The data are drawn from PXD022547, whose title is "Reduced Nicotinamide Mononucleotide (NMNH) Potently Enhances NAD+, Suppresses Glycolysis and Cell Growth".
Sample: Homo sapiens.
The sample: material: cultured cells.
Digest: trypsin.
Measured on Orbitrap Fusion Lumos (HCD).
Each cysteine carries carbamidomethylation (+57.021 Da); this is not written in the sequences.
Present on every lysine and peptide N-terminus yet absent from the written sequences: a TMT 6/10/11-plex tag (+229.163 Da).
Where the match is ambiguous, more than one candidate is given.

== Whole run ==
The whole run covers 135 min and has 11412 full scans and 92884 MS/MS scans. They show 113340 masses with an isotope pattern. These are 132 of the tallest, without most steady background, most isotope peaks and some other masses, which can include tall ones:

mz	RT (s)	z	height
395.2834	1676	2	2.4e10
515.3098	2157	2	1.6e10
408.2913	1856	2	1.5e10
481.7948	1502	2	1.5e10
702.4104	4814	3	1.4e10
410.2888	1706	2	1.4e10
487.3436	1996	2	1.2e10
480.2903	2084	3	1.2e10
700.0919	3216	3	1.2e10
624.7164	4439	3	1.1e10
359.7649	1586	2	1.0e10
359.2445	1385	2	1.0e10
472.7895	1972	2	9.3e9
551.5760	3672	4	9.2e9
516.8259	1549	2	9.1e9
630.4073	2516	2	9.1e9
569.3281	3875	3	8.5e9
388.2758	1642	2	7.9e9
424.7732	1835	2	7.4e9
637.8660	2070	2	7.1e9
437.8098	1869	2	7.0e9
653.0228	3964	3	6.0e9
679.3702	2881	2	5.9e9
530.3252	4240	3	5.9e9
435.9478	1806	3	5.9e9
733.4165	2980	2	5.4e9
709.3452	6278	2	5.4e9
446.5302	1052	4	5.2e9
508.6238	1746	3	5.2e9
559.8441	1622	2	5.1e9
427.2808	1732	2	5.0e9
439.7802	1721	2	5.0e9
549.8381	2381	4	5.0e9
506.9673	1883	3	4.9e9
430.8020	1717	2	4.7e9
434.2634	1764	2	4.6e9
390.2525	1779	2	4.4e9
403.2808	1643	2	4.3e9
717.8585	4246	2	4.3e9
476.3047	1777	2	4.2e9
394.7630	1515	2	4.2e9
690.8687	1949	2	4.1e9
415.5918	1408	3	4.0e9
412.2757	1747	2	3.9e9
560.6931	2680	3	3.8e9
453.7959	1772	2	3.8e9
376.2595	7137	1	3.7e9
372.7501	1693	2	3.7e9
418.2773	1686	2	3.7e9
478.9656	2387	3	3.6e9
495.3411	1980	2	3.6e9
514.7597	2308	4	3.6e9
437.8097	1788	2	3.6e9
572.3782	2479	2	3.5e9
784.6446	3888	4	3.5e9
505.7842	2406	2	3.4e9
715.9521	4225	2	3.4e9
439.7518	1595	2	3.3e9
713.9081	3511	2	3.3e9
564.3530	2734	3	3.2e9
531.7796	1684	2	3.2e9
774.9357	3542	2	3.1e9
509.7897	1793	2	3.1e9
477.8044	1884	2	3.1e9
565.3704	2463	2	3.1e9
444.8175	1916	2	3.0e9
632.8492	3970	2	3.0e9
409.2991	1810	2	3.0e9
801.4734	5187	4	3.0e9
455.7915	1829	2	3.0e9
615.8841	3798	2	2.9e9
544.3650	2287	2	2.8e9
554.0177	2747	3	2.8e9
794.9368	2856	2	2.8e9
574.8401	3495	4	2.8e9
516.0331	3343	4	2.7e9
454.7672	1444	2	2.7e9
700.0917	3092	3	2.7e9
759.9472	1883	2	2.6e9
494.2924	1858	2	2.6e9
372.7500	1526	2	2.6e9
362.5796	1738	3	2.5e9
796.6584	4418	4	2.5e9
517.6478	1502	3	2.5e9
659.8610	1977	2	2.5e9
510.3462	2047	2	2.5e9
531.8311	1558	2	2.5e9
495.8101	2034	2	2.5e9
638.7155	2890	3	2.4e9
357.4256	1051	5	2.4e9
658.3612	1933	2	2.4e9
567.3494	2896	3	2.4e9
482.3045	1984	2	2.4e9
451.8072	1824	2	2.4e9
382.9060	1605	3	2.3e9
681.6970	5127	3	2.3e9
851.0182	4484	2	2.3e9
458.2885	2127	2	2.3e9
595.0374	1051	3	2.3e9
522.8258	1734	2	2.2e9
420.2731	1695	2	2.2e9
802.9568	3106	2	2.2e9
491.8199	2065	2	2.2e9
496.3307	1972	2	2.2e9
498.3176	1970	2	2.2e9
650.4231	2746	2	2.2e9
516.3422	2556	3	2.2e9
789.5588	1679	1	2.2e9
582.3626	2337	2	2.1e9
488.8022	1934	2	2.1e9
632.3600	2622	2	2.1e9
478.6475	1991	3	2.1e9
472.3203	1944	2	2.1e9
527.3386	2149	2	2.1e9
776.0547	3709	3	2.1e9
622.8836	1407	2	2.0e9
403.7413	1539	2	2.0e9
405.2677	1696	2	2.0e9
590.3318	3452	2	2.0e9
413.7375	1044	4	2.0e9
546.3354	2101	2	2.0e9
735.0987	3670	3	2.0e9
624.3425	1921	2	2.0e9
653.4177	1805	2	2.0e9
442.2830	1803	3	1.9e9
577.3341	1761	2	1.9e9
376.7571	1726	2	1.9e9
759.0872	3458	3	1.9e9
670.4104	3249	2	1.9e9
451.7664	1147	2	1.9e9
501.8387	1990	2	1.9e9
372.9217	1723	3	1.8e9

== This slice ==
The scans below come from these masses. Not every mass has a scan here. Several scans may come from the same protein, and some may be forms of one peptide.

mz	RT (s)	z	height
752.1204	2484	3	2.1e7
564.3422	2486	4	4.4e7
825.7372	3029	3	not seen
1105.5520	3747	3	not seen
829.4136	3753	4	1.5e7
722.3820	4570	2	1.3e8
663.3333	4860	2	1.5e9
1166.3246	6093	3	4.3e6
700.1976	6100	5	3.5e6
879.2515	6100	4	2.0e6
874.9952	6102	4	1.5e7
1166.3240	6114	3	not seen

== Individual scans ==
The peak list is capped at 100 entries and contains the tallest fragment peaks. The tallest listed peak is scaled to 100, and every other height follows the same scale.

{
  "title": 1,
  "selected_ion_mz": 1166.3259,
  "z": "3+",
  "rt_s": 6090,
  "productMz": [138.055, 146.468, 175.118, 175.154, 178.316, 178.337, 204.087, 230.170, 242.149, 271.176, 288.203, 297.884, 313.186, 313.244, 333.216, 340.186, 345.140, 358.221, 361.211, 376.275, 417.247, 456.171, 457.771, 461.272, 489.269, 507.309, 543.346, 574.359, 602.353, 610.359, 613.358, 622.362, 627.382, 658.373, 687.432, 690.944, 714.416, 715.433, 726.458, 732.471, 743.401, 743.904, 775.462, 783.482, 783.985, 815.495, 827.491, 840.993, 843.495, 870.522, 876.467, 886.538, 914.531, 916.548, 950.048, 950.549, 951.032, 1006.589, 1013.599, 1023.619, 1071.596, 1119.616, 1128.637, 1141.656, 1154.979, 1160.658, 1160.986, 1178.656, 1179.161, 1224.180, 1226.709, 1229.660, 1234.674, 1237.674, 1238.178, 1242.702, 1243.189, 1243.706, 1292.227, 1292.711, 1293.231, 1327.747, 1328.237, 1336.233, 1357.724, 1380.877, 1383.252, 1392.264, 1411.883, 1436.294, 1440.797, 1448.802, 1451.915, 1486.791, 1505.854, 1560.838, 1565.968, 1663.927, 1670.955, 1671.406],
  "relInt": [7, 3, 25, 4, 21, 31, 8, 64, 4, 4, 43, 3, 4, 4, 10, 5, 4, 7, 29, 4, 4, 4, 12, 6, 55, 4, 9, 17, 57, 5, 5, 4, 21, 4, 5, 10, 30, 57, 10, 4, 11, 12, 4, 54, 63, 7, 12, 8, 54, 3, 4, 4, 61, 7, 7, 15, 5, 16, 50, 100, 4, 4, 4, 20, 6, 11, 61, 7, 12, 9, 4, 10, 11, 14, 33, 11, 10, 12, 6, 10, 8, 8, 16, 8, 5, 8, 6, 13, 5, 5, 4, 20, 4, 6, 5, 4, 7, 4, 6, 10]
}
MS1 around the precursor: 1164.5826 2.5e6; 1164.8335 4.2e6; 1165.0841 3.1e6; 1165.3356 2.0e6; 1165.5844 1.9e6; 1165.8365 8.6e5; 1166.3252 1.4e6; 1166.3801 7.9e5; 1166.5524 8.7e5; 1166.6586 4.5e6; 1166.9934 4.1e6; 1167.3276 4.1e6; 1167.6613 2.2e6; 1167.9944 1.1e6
Annotation: y1 +R (175.118); y2 +L (288.203); y3 +E (417.247); y5 +PL (627.382); y6 +S (714.416); y7 +I (827.491); y9 +PV (1023.619); y10 +K (1380.877); y10^2 (690.944); y11 +A (1451.915); y11^2 (726.458); y12 +N (1565.968); y12^2 (783.482); y13^2 +D (840.993); y15^2 +AF (950.048); y16^2 +L (1006.589); y19^2 +TNE (1178.656); y21^2 +VQ (1292.227); y22^2 +A (1327.747); b1 +M (361.211); b2 +Q (489.269); b3 +I (602.353); b4 +L (715.433); b5 +Q (843.495); b6 +A (914.531); b7 +V (1013.599); b8 +Q (1141.656); b9 +T (1242.702); b18^2 (1237.674); y2-NH3 (271.176); y5-NH3 (610.359); y18-NH3^2 (1119.616); a1 (333.216); a2 (461.272); a3 (574.359); a5 (815.495); a6 (886.538); parent-NH3^3 (1160.658); internal QI (242.149); internal LQA (313.186); internal PLE (340.186); internal TNE (345.140); internal NAK (543.346); internal DNAK (658.373); intact tag (230.170); y12^2 iso1 (783.985); y19^2 iso1 (1179.161); b18^2 iso1 (1238.178); b9 iso1 (1243.706)
Sequence: MQILQAVQTNELAFDNAKPVISPLELR
Estimated confidence: 0.99
Alternatives: none

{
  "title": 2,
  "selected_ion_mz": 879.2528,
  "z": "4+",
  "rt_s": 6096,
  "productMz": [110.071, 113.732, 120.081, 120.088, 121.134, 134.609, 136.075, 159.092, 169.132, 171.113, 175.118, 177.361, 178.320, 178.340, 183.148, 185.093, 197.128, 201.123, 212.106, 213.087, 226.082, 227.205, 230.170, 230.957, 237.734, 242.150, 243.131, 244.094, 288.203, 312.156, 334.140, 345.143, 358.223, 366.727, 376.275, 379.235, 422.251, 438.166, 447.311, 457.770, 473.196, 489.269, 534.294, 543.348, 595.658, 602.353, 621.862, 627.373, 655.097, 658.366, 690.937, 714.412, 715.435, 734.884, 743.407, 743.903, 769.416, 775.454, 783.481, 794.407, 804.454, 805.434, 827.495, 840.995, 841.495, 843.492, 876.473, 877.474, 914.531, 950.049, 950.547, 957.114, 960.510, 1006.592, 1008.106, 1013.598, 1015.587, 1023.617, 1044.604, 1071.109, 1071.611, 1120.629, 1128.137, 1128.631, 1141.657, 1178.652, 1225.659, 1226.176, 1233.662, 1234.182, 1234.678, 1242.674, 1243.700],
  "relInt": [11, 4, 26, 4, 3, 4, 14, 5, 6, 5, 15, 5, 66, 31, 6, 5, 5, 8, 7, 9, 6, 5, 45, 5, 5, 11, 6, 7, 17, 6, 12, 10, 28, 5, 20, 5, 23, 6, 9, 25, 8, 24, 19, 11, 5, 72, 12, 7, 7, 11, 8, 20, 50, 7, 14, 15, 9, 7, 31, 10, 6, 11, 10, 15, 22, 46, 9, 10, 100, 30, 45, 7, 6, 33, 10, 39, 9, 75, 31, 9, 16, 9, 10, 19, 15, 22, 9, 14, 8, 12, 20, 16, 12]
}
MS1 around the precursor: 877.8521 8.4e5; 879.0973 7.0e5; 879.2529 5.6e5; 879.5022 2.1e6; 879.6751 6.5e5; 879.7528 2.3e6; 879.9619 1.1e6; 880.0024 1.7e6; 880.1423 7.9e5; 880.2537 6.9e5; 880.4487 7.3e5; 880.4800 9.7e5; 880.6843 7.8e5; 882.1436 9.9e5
Annotation: y1 +R (175.118); y2 +L (288.203); y6 (714.412); y7 +I (827.495); b2 +MQ (489.269); b3 +I (602.353); b4 +L (715.435); b5 +Q (843.492); b6 +A (914.531); b7 +V (1013.598); b8 +Q (1141.657); internal AFD (334.140); internal QTNE (473.196); internal NAK (543.348); internal DNAK (658.366); imm. F (120.081); intact tag (230.170)
Sequence: MQILQAVQTNELAFDNAKP(ox)VISPLELR at M+1
Estimated confidence: 0.90
Alternatives: none

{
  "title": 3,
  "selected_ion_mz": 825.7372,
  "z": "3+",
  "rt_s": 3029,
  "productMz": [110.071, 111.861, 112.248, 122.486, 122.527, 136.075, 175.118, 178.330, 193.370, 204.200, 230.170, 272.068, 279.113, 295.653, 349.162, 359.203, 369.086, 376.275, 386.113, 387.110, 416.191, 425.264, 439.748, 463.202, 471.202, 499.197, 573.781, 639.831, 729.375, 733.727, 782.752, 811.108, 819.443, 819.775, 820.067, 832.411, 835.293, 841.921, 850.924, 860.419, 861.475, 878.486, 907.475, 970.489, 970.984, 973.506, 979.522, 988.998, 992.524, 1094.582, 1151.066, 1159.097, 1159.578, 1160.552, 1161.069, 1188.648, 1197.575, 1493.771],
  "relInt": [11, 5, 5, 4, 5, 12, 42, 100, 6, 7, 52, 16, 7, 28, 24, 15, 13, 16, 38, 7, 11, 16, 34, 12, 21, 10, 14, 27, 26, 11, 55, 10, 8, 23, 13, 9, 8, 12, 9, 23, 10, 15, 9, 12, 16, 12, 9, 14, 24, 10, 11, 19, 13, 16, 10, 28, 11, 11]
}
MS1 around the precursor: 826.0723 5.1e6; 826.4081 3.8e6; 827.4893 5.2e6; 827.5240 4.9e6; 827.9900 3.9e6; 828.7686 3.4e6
Annotation: y1 +R (175.118); y6 (878.486); y6^2 (439.748); b5 (729.375); b6 +M (860.419); b7 +I (973.506); b17^2 (1151.066); y4-NH3^2 (359.203); y6-NH3 (861.475); parent-NH3^3 (820.067); imm. Y (136.075); intact tag (230.170)
Sequence: QGAENMIQMYSN(deam)GSSKDR
Estimated confidence: 0.50
Alternatives: QGAENMIQ(deam)MYSNGSSKDR (confidence 0.05)

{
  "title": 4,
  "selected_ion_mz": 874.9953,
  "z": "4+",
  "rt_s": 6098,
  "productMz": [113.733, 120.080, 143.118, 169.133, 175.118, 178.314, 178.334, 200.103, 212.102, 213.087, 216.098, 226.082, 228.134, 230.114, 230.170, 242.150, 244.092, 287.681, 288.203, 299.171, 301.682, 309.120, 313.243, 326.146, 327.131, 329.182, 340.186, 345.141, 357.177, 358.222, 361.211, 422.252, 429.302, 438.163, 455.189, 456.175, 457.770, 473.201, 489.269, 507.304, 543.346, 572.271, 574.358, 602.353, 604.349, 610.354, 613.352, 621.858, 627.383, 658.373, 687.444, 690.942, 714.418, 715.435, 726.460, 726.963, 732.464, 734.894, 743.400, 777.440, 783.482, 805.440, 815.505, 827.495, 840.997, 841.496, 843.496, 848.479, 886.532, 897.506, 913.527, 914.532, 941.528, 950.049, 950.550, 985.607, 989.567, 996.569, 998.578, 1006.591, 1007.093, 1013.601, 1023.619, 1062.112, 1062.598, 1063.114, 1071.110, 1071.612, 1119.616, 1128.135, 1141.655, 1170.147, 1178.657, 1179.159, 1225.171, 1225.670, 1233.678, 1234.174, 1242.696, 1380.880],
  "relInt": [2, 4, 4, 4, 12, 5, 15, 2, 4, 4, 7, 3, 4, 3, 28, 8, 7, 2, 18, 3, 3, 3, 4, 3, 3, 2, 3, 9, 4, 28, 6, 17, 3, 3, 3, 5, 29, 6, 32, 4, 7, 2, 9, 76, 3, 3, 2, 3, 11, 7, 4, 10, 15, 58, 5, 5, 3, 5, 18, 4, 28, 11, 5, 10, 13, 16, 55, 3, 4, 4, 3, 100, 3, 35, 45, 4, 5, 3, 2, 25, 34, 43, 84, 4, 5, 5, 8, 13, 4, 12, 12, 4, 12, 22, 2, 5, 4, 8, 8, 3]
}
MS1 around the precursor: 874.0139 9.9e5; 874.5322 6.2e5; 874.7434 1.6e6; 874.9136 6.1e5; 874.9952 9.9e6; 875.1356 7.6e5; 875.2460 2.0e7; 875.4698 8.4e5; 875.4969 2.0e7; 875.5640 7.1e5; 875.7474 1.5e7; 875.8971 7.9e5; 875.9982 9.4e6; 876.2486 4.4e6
The same neutral mass as scan 1, at another charge and at about the same time. Shared peaks include that scan's y10, y10^2, y11^2, y12^2, y13^2, y15^2, y16^2 and y19^2.
Annotation: y1 +R (175.118); y2 +L (288.203); y5 +PLE (627.383); y6 +S (714.418); y7 +I (827.495); y9 +PV (1023.619); y10 +K (1380.880); y10^2 (690.942); y11^2 +A (726.460); y12^2 +N (783.482); y13^2 +D (840.997); y15^2 +AF (950.049); y16^2 +L (1006.591); y17^2 +E (1071.110); y18^2 +N (1128.135); y19^2 +T (1178.657); b1 +M (361.211); b2 +Q (489.269); b3 +I (602.353); b4 +L (715.435); b5 +Q (843.496); b6 +A (914.532); b7 +V (1013.601); b8 +Q (1141.655); b9 +T (1242.696); y5-NH3 (610.354); y15-NH3^2 (941.528); y17-H2O^2 (1062.112); y17-NH3^2 (1062.598); y18-NH3^2 (1119.616); y19-NH3^2 (1170.147); y20-H2O^2 (1233.678); y20-NH3^2 (1234.174); b6-NH3 (897.506); b7-NH3 (996.569); b9-NH3 (1225.670); a3 (574.358); a4 (687.444); a5 (815.505); a6 (886.532); a7 (985.607); internal QA (200.103); internal QT-H2O (212.102); internal TN (216.098); internal NE-H2O (226.082); internal VQ (228.134); internal QT (230.114); internal QI (242.150); internal NE (244.092); internal QAV (299.171); internal TNE-H2O (327.131); internal VQT (329.182); internal PLE (340.186); internal TNE (345.141); internal NEL (357.177); internal AK (429.302); internal QTNE (473.201); internal NAK (543.346); internal DNAK (658.373); imm. F (120.080); intact tag (230.170); y11^2 iso1 (726.963); y13^2 iso1 (841.496); y15^2 iso1 (950.550); y16^2 iso1 (1007.093); y17^2 iso1 (1071.612); y19^2 iso1 (1179.159)
Sequence: MQILQAVQTNELAFDNAKPVISPLELR
Estimated confidence: 0.99
Alternatives: none

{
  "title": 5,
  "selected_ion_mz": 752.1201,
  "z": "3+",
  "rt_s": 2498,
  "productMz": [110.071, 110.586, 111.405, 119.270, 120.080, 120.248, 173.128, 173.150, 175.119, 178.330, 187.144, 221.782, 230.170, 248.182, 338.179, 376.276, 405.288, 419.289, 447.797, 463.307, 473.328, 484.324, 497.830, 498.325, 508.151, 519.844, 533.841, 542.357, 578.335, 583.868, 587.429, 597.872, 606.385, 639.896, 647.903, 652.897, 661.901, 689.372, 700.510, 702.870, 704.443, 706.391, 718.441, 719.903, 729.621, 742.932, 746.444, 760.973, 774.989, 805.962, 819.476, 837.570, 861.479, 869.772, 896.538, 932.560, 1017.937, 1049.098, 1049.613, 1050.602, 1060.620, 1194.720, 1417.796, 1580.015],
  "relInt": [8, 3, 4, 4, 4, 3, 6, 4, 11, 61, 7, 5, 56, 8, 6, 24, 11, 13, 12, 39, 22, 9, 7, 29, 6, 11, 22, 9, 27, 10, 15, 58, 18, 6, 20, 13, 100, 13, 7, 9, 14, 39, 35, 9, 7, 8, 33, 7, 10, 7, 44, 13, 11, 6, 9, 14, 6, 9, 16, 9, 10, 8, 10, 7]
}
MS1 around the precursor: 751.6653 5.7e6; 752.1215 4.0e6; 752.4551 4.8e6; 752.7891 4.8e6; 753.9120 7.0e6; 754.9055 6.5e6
Annotation: y1 +K (376.276); y2 +S (463.307); y3 +D (578.335); y4 +Q (706.391); y5 +L (819.476); y6 +L (932.560); y7 +Q (1060.620); y11 (1417.796); b1 +K (587.429); b2 +L (700.510); b3 +H (837.570); b3^2 (419.289); b4^2 +G (447.797); b5^2 +T (498.325); b6^2 +A (533.841); b7^2 +Q (597.872); b8^2 +Q (661.901); b9^2 +L (718.441); b10^2 +L (774.989); y4-NH3 (689.372); b8-H2O^2 (652.897); parent-NH3^3 (746.444); imm. H (110.071); intact tag (230.170)
Sequence: KLHGTAQQLLQDSK
Estimated confidence: 0.99
Alternatives: none

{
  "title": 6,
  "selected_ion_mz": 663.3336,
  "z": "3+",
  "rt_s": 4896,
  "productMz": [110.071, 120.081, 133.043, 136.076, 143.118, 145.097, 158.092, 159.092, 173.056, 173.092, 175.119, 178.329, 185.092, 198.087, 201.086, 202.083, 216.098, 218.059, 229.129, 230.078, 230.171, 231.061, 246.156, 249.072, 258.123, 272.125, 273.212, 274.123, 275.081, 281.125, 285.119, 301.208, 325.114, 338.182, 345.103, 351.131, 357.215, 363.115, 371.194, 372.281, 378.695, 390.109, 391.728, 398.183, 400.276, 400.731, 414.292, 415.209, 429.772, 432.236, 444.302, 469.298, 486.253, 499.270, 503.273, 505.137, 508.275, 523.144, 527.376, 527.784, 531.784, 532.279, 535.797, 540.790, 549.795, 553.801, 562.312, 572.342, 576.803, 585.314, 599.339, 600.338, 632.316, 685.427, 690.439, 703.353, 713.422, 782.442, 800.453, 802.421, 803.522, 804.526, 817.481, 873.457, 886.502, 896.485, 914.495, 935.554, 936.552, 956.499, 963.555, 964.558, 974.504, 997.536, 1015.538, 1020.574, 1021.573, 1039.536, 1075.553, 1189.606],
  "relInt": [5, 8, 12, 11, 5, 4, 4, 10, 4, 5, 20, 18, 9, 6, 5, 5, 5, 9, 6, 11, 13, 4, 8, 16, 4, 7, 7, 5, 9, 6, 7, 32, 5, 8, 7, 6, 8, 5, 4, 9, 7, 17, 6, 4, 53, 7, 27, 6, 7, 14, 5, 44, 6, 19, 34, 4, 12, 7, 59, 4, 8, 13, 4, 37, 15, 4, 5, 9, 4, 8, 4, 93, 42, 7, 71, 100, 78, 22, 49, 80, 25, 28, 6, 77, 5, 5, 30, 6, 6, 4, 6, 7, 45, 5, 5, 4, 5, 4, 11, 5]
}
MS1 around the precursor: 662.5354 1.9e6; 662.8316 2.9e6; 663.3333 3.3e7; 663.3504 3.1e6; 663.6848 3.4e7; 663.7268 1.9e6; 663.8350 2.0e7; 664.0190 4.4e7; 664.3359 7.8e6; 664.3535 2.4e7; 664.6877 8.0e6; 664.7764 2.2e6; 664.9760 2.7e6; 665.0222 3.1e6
Annotation: none made
Sequence: unassigned
Several fragments fit a peptide of similar m/z: ALLYLCGGDD [z=2] - y2 (249.072); y4 (363.115); b2 (414.292); y5 (523.144); b3 (527.376); b4 (690.439); b5 (803.522); b6 (963.555); b7 (1020.574)

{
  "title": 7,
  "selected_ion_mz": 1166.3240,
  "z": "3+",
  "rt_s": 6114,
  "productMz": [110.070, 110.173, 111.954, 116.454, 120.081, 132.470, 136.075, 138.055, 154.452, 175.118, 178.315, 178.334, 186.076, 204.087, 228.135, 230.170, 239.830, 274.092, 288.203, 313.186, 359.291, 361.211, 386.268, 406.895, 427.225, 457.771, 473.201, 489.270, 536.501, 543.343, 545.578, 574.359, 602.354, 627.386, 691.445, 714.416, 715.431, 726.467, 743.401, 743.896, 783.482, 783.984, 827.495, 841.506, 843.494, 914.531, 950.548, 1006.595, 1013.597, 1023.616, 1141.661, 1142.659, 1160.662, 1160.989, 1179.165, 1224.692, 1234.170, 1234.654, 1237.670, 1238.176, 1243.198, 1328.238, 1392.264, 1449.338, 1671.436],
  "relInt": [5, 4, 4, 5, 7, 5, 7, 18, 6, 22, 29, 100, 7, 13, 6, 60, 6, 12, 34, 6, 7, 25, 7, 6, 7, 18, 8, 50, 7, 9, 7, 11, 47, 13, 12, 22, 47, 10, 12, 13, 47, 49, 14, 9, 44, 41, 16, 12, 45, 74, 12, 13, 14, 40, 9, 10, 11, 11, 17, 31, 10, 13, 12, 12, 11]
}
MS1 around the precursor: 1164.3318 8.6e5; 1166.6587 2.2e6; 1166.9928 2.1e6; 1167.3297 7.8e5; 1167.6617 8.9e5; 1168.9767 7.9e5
The same neutral mass as scan 4, at another charge and at about the same time. The peaks in common include scan 4's y2, y5, y6, y7, y9, y11^2, y12^2 and y16^2.
Annotation: y1 +R (175.118); y2 +L (288.203); y5 +PLE (627.386); y6 +S (714.416); y7 +I (827.495); y9 +PV (1023.616); y11^2 +AK (726.467); y12^2 +N (783.482); y16^2 (1006.595); b1 +M (361.211); b2 +Q (489.270); b3 +I (602.354); b4 +L (715.431); b5 +Q (843.494); b6 +A (914.531); b7 +V (1013.597); b8 +Q (1141.661); b18^2 (1237.670); b21^2 +PVI (1392.264); y20-NH3^2 (1234.170); b9-H2O (1224.692); a3 (574.359); parent-NH3^3 (1160.662); internal VQ (228.135); internal LQA (313.186); internal QTNE (473.201); internal NAK (543.343); imm. F (120.081); intact tag (230.170); y12^2 iso1 (783.984); b8 iso1 (1142.659); parent-NH3^3 iso1 (1160.989); b18^2 iso1 (1238.176)
Sequence: MQILQAVQTNELAFDNAKPVISPLELR
Estimated confidence: 0.99
Alternatives: none

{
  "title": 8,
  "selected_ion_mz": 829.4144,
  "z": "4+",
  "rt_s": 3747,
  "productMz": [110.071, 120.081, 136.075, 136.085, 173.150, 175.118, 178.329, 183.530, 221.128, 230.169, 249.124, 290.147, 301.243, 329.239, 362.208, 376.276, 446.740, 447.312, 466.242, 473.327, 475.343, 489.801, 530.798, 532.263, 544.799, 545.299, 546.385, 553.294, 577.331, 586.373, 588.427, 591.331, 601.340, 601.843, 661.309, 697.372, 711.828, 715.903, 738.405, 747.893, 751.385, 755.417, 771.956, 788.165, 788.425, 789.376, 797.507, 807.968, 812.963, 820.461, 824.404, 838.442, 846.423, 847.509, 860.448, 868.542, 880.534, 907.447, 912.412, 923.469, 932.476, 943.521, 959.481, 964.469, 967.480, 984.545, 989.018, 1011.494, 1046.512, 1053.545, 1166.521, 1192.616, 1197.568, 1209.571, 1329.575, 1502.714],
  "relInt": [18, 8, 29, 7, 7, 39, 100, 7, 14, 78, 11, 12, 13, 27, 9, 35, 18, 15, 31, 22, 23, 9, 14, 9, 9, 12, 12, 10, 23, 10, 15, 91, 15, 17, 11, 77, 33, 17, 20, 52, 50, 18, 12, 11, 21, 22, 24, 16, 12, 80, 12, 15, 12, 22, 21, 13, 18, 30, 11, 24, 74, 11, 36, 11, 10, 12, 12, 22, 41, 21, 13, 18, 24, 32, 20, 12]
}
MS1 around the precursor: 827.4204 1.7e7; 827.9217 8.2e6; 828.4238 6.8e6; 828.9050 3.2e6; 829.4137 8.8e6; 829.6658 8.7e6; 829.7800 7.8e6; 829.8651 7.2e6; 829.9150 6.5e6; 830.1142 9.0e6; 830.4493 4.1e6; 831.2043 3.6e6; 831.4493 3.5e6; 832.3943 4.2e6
Annotation: y1 +R (175.118); y2 +D (290.147); y4 +LE (532.263); y5 +E (661.309); y6 +Q (789.376); y8 +GI (959.481); y9 +S (1046.512); y10 +Y (1209.571); b5 (824.404); b6^2 +K (591.331); b8^2 +PD (697.372); b9^2 +T (747.893); b11^2 +PQ (860.448); b13^2 +SG (932.476); b14^2 +L (989.018); b15^2 +E (1053.545); b13-H2O^2 (923.469); imm. Y (136.075); intact tag (230.169)
Sequence: SQSEYKPDTPQSGLEYSGIQELEDR
Estimated confidence: 0.99
Alternatives: none
Probably co-isolated: VYWNDGLDQYR [z=2] - y3 (466.242); b5 (907.447); b6 (964.469); y9 (1166.521); y10 (1329.575)

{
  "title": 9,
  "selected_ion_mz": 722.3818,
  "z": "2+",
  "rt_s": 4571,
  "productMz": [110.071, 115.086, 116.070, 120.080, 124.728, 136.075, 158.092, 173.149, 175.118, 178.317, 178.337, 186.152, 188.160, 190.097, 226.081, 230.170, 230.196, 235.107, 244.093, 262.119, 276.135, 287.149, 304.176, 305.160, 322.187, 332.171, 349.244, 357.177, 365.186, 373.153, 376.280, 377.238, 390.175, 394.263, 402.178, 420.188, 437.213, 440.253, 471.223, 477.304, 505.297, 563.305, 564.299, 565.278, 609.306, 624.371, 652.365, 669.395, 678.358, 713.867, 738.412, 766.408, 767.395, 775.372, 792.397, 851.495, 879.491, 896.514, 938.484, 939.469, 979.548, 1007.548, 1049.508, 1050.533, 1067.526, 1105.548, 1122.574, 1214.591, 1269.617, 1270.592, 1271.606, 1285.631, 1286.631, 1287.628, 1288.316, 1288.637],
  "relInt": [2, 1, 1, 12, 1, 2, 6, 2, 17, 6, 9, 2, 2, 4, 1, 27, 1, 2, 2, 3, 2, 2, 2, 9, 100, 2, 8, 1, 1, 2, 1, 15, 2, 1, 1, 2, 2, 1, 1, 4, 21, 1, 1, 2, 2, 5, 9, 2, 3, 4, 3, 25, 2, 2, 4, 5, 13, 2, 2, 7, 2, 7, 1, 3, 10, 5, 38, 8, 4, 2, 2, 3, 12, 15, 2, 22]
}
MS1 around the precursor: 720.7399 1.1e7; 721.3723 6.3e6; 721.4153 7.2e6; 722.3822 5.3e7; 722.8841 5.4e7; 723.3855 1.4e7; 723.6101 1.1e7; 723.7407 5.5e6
Annotation: y1 +R (175.118); y2 +F (322.187); y3 +D (437.213); y4 +Q (565.278); y5 +L (678.358); y6 +N (792.397); y7 +F (939.469); y8 +Q (1067.526); b1 +F (377.238); b2 +Q (505.297); b3 +F (652.365); b4 +N (766.408); b5 +L (879.491); b6 +Q (1007.548); b7 +D (1122.574); y1-NH3 (158.092); y2-H2O (304.176); y2-NH3 (305.160); y3-NH3 (420.188); y6-NH3 (775.372); y8-H2O (1049.508); b7-NH3 (1105.548); a1 (349.244); a2 (477.304); a3 (624.371); a4 (738.412); a5 (851.495); parent-NH3^2 (713.867); internal QD (244.093); internal FN (262.119); internal QF (276.135); internal LQD (357.177); internal QFN (390.175); internal NLQD (471.223); imm. F (120.080); intact tag (230.170)
Sequence: FQFNLQDFR
Estimated confidence: 0.99
Alternatives: none

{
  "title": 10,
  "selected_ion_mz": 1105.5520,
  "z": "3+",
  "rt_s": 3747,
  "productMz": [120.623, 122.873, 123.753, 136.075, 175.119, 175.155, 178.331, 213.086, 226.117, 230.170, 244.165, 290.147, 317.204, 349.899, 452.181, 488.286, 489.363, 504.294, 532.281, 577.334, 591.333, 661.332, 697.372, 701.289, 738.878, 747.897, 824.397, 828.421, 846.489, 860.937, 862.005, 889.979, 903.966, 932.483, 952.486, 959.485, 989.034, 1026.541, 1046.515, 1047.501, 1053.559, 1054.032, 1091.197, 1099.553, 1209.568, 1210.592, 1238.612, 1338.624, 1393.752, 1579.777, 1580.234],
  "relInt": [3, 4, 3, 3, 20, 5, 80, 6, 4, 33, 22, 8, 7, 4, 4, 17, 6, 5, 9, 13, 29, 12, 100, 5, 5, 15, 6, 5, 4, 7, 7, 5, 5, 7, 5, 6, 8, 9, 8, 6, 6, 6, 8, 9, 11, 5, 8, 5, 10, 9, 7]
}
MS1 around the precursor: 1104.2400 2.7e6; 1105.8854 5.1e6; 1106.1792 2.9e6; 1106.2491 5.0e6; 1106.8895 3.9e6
Same neutral mass as scan 8, in a different charge state and at about the same time. Recurring here: that scan's b13^2, b14^2, b15^2, y1, y2, y8, y9 and y10.
Annotation: y1 +R (175.119); y2 +D (290.147); y4 +LE (532.281); y8 (959.485); y9 +S (1046.515); y10 +Y (1209.568); y11 +E (1338.624); b1 +S (317.204); b4 +QSE (661.332); b5 +Y (824.397); b6^2 +K (591.333); b8 +PD (1393.752); b8^2 (697.372); b9^2 +T (747.897); b12^2 +PQS (903.966); b13^2 +G (932.483); b14^2 +L (989.034); b15^2 +E (1053.559); b9-H2O^2 (738.878); a3 (504.294); parent-H2O^3 (1099.553); internal PD (213.086); internal PQ (226.117); imm. Y (136.075); intact tag (230.170)
Sequence: SQSEYKPDTPQSGLEYSGIQELEDR
Estimated confidence: 0.99
Alternatives: none

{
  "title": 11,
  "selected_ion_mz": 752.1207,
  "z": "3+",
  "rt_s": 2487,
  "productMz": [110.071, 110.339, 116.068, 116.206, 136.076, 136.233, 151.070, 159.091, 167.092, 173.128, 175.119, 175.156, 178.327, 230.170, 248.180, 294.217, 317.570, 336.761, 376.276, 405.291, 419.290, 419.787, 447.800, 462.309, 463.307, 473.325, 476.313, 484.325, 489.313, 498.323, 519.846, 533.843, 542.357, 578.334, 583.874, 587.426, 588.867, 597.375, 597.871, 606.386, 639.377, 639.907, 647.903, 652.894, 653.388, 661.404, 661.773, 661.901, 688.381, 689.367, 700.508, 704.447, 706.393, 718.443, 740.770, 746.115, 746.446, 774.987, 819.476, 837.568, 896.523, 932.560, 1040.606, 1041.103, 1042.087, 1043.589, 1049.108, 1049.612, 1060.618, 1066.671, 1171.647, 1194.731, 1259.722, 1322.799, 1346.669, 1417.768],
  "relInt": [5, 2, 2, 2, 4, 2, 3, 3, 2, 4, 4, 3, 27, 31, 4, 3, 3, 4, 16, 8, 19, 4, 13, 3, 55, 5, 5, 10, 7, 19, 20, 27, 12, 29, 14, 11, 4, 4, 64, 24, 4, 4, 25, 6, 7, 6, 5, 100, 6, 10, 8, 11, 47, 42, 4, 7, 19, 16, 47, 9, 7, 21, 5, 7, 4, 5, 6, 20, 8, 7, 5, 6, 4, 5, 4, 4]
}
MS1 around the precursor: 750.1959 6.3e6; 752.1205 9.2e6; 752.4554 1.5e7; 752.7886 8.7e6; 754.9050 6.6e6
Same precursor as scan 5 and at about the same time. The peaks in common include that scan's b10^2, y1, y2, y3, y4, y5, y6 and y7.
Annotation: y1 +K (376.276); y2 +S (463.307); y3 +D (578.334); y4 +Q (706.393); y5 +L (819.476); y6 +L (932.560); y7 +Q (1060.618); y9 +AQ (1259.722); b1 +K (587.426); b1^2 (294.217); b2 +L (700.508); b3 +H (837.568); b3^2 (419.290); b4^2 +G (447.800); b5^2 +T (498.323); b6 +A (1066.671); b6^2 (533.843); b7 +Q (1194.731); b7^2 (597.871); b8 +Q (1322.799); b8^2 (661.901); b9^2 +L (718.443); b10^2 +L (774.987); b12^2 +QD (896.523); y4-H2O (688.381); y4-NH3 (689.367); y7-NH3 (1043.589); y8-NH3 (1171.647); b5-H2O^2 (489.313); b7-H2O^2 (588.867); b8-H2O^2 (652.894); b8-NH3^2 (653.388); parent-H2O^3 (746.115); parent-NH3^3 (746.446); imm. H (110.071); intact tag (230.170)
Sequence: KLHGTAQQLLQDSK
Estimated confidence: 0.99
Alternatives: none

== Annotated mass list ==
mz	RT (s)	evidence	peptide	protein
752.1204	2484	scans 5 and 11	KLHGTAQQLLQDSK	PKN2
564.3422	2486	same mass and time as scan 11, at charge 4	KLHGTAQQLLQDSK	PKN2
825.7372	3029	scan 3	QGAENMIQMYSN(deam)GSSKDR (only a guess)	PKN2, if the peptide is right
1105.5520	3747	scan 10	SQSEYKPDTPQSGLEYSGIQELEDR	PKN2
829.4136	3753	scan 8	SQSEYKPDTPQSGLEYSGIQELEDR	PKN2
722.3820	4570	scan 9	FQFNLQDFR	PKN2
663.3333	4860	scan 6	unlabelled	-
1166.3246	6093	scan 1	MQILQAVQTNELAFDNAKPVISPLELR	PKN2
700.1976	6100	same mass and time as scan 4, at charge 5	MQILQAVQTNELAFDNAKPVISPLELR	PKN2
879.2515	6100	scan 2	MQILQAVQTNELAFDNAKP(ox)VISPLELR at M+1	PKN2
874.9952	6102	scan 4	MQILQAVQTNELAFDNAKPVISPLELR	PKN2
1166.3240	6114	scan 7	MQILQAVQTNELAFDNAKPVISPLELR	PKN2

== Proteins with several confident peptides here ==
- Scans 1, 2, 4, 5, 7, 8, 9, 10 and 11: 4 peptides of Serine/threonine-protein kinase N2 (PKN2, Q16513). These scans cover residues 171-184, 192-218, 620-644 and 650-658 of its 984 residues. Scan 3 may belong here too.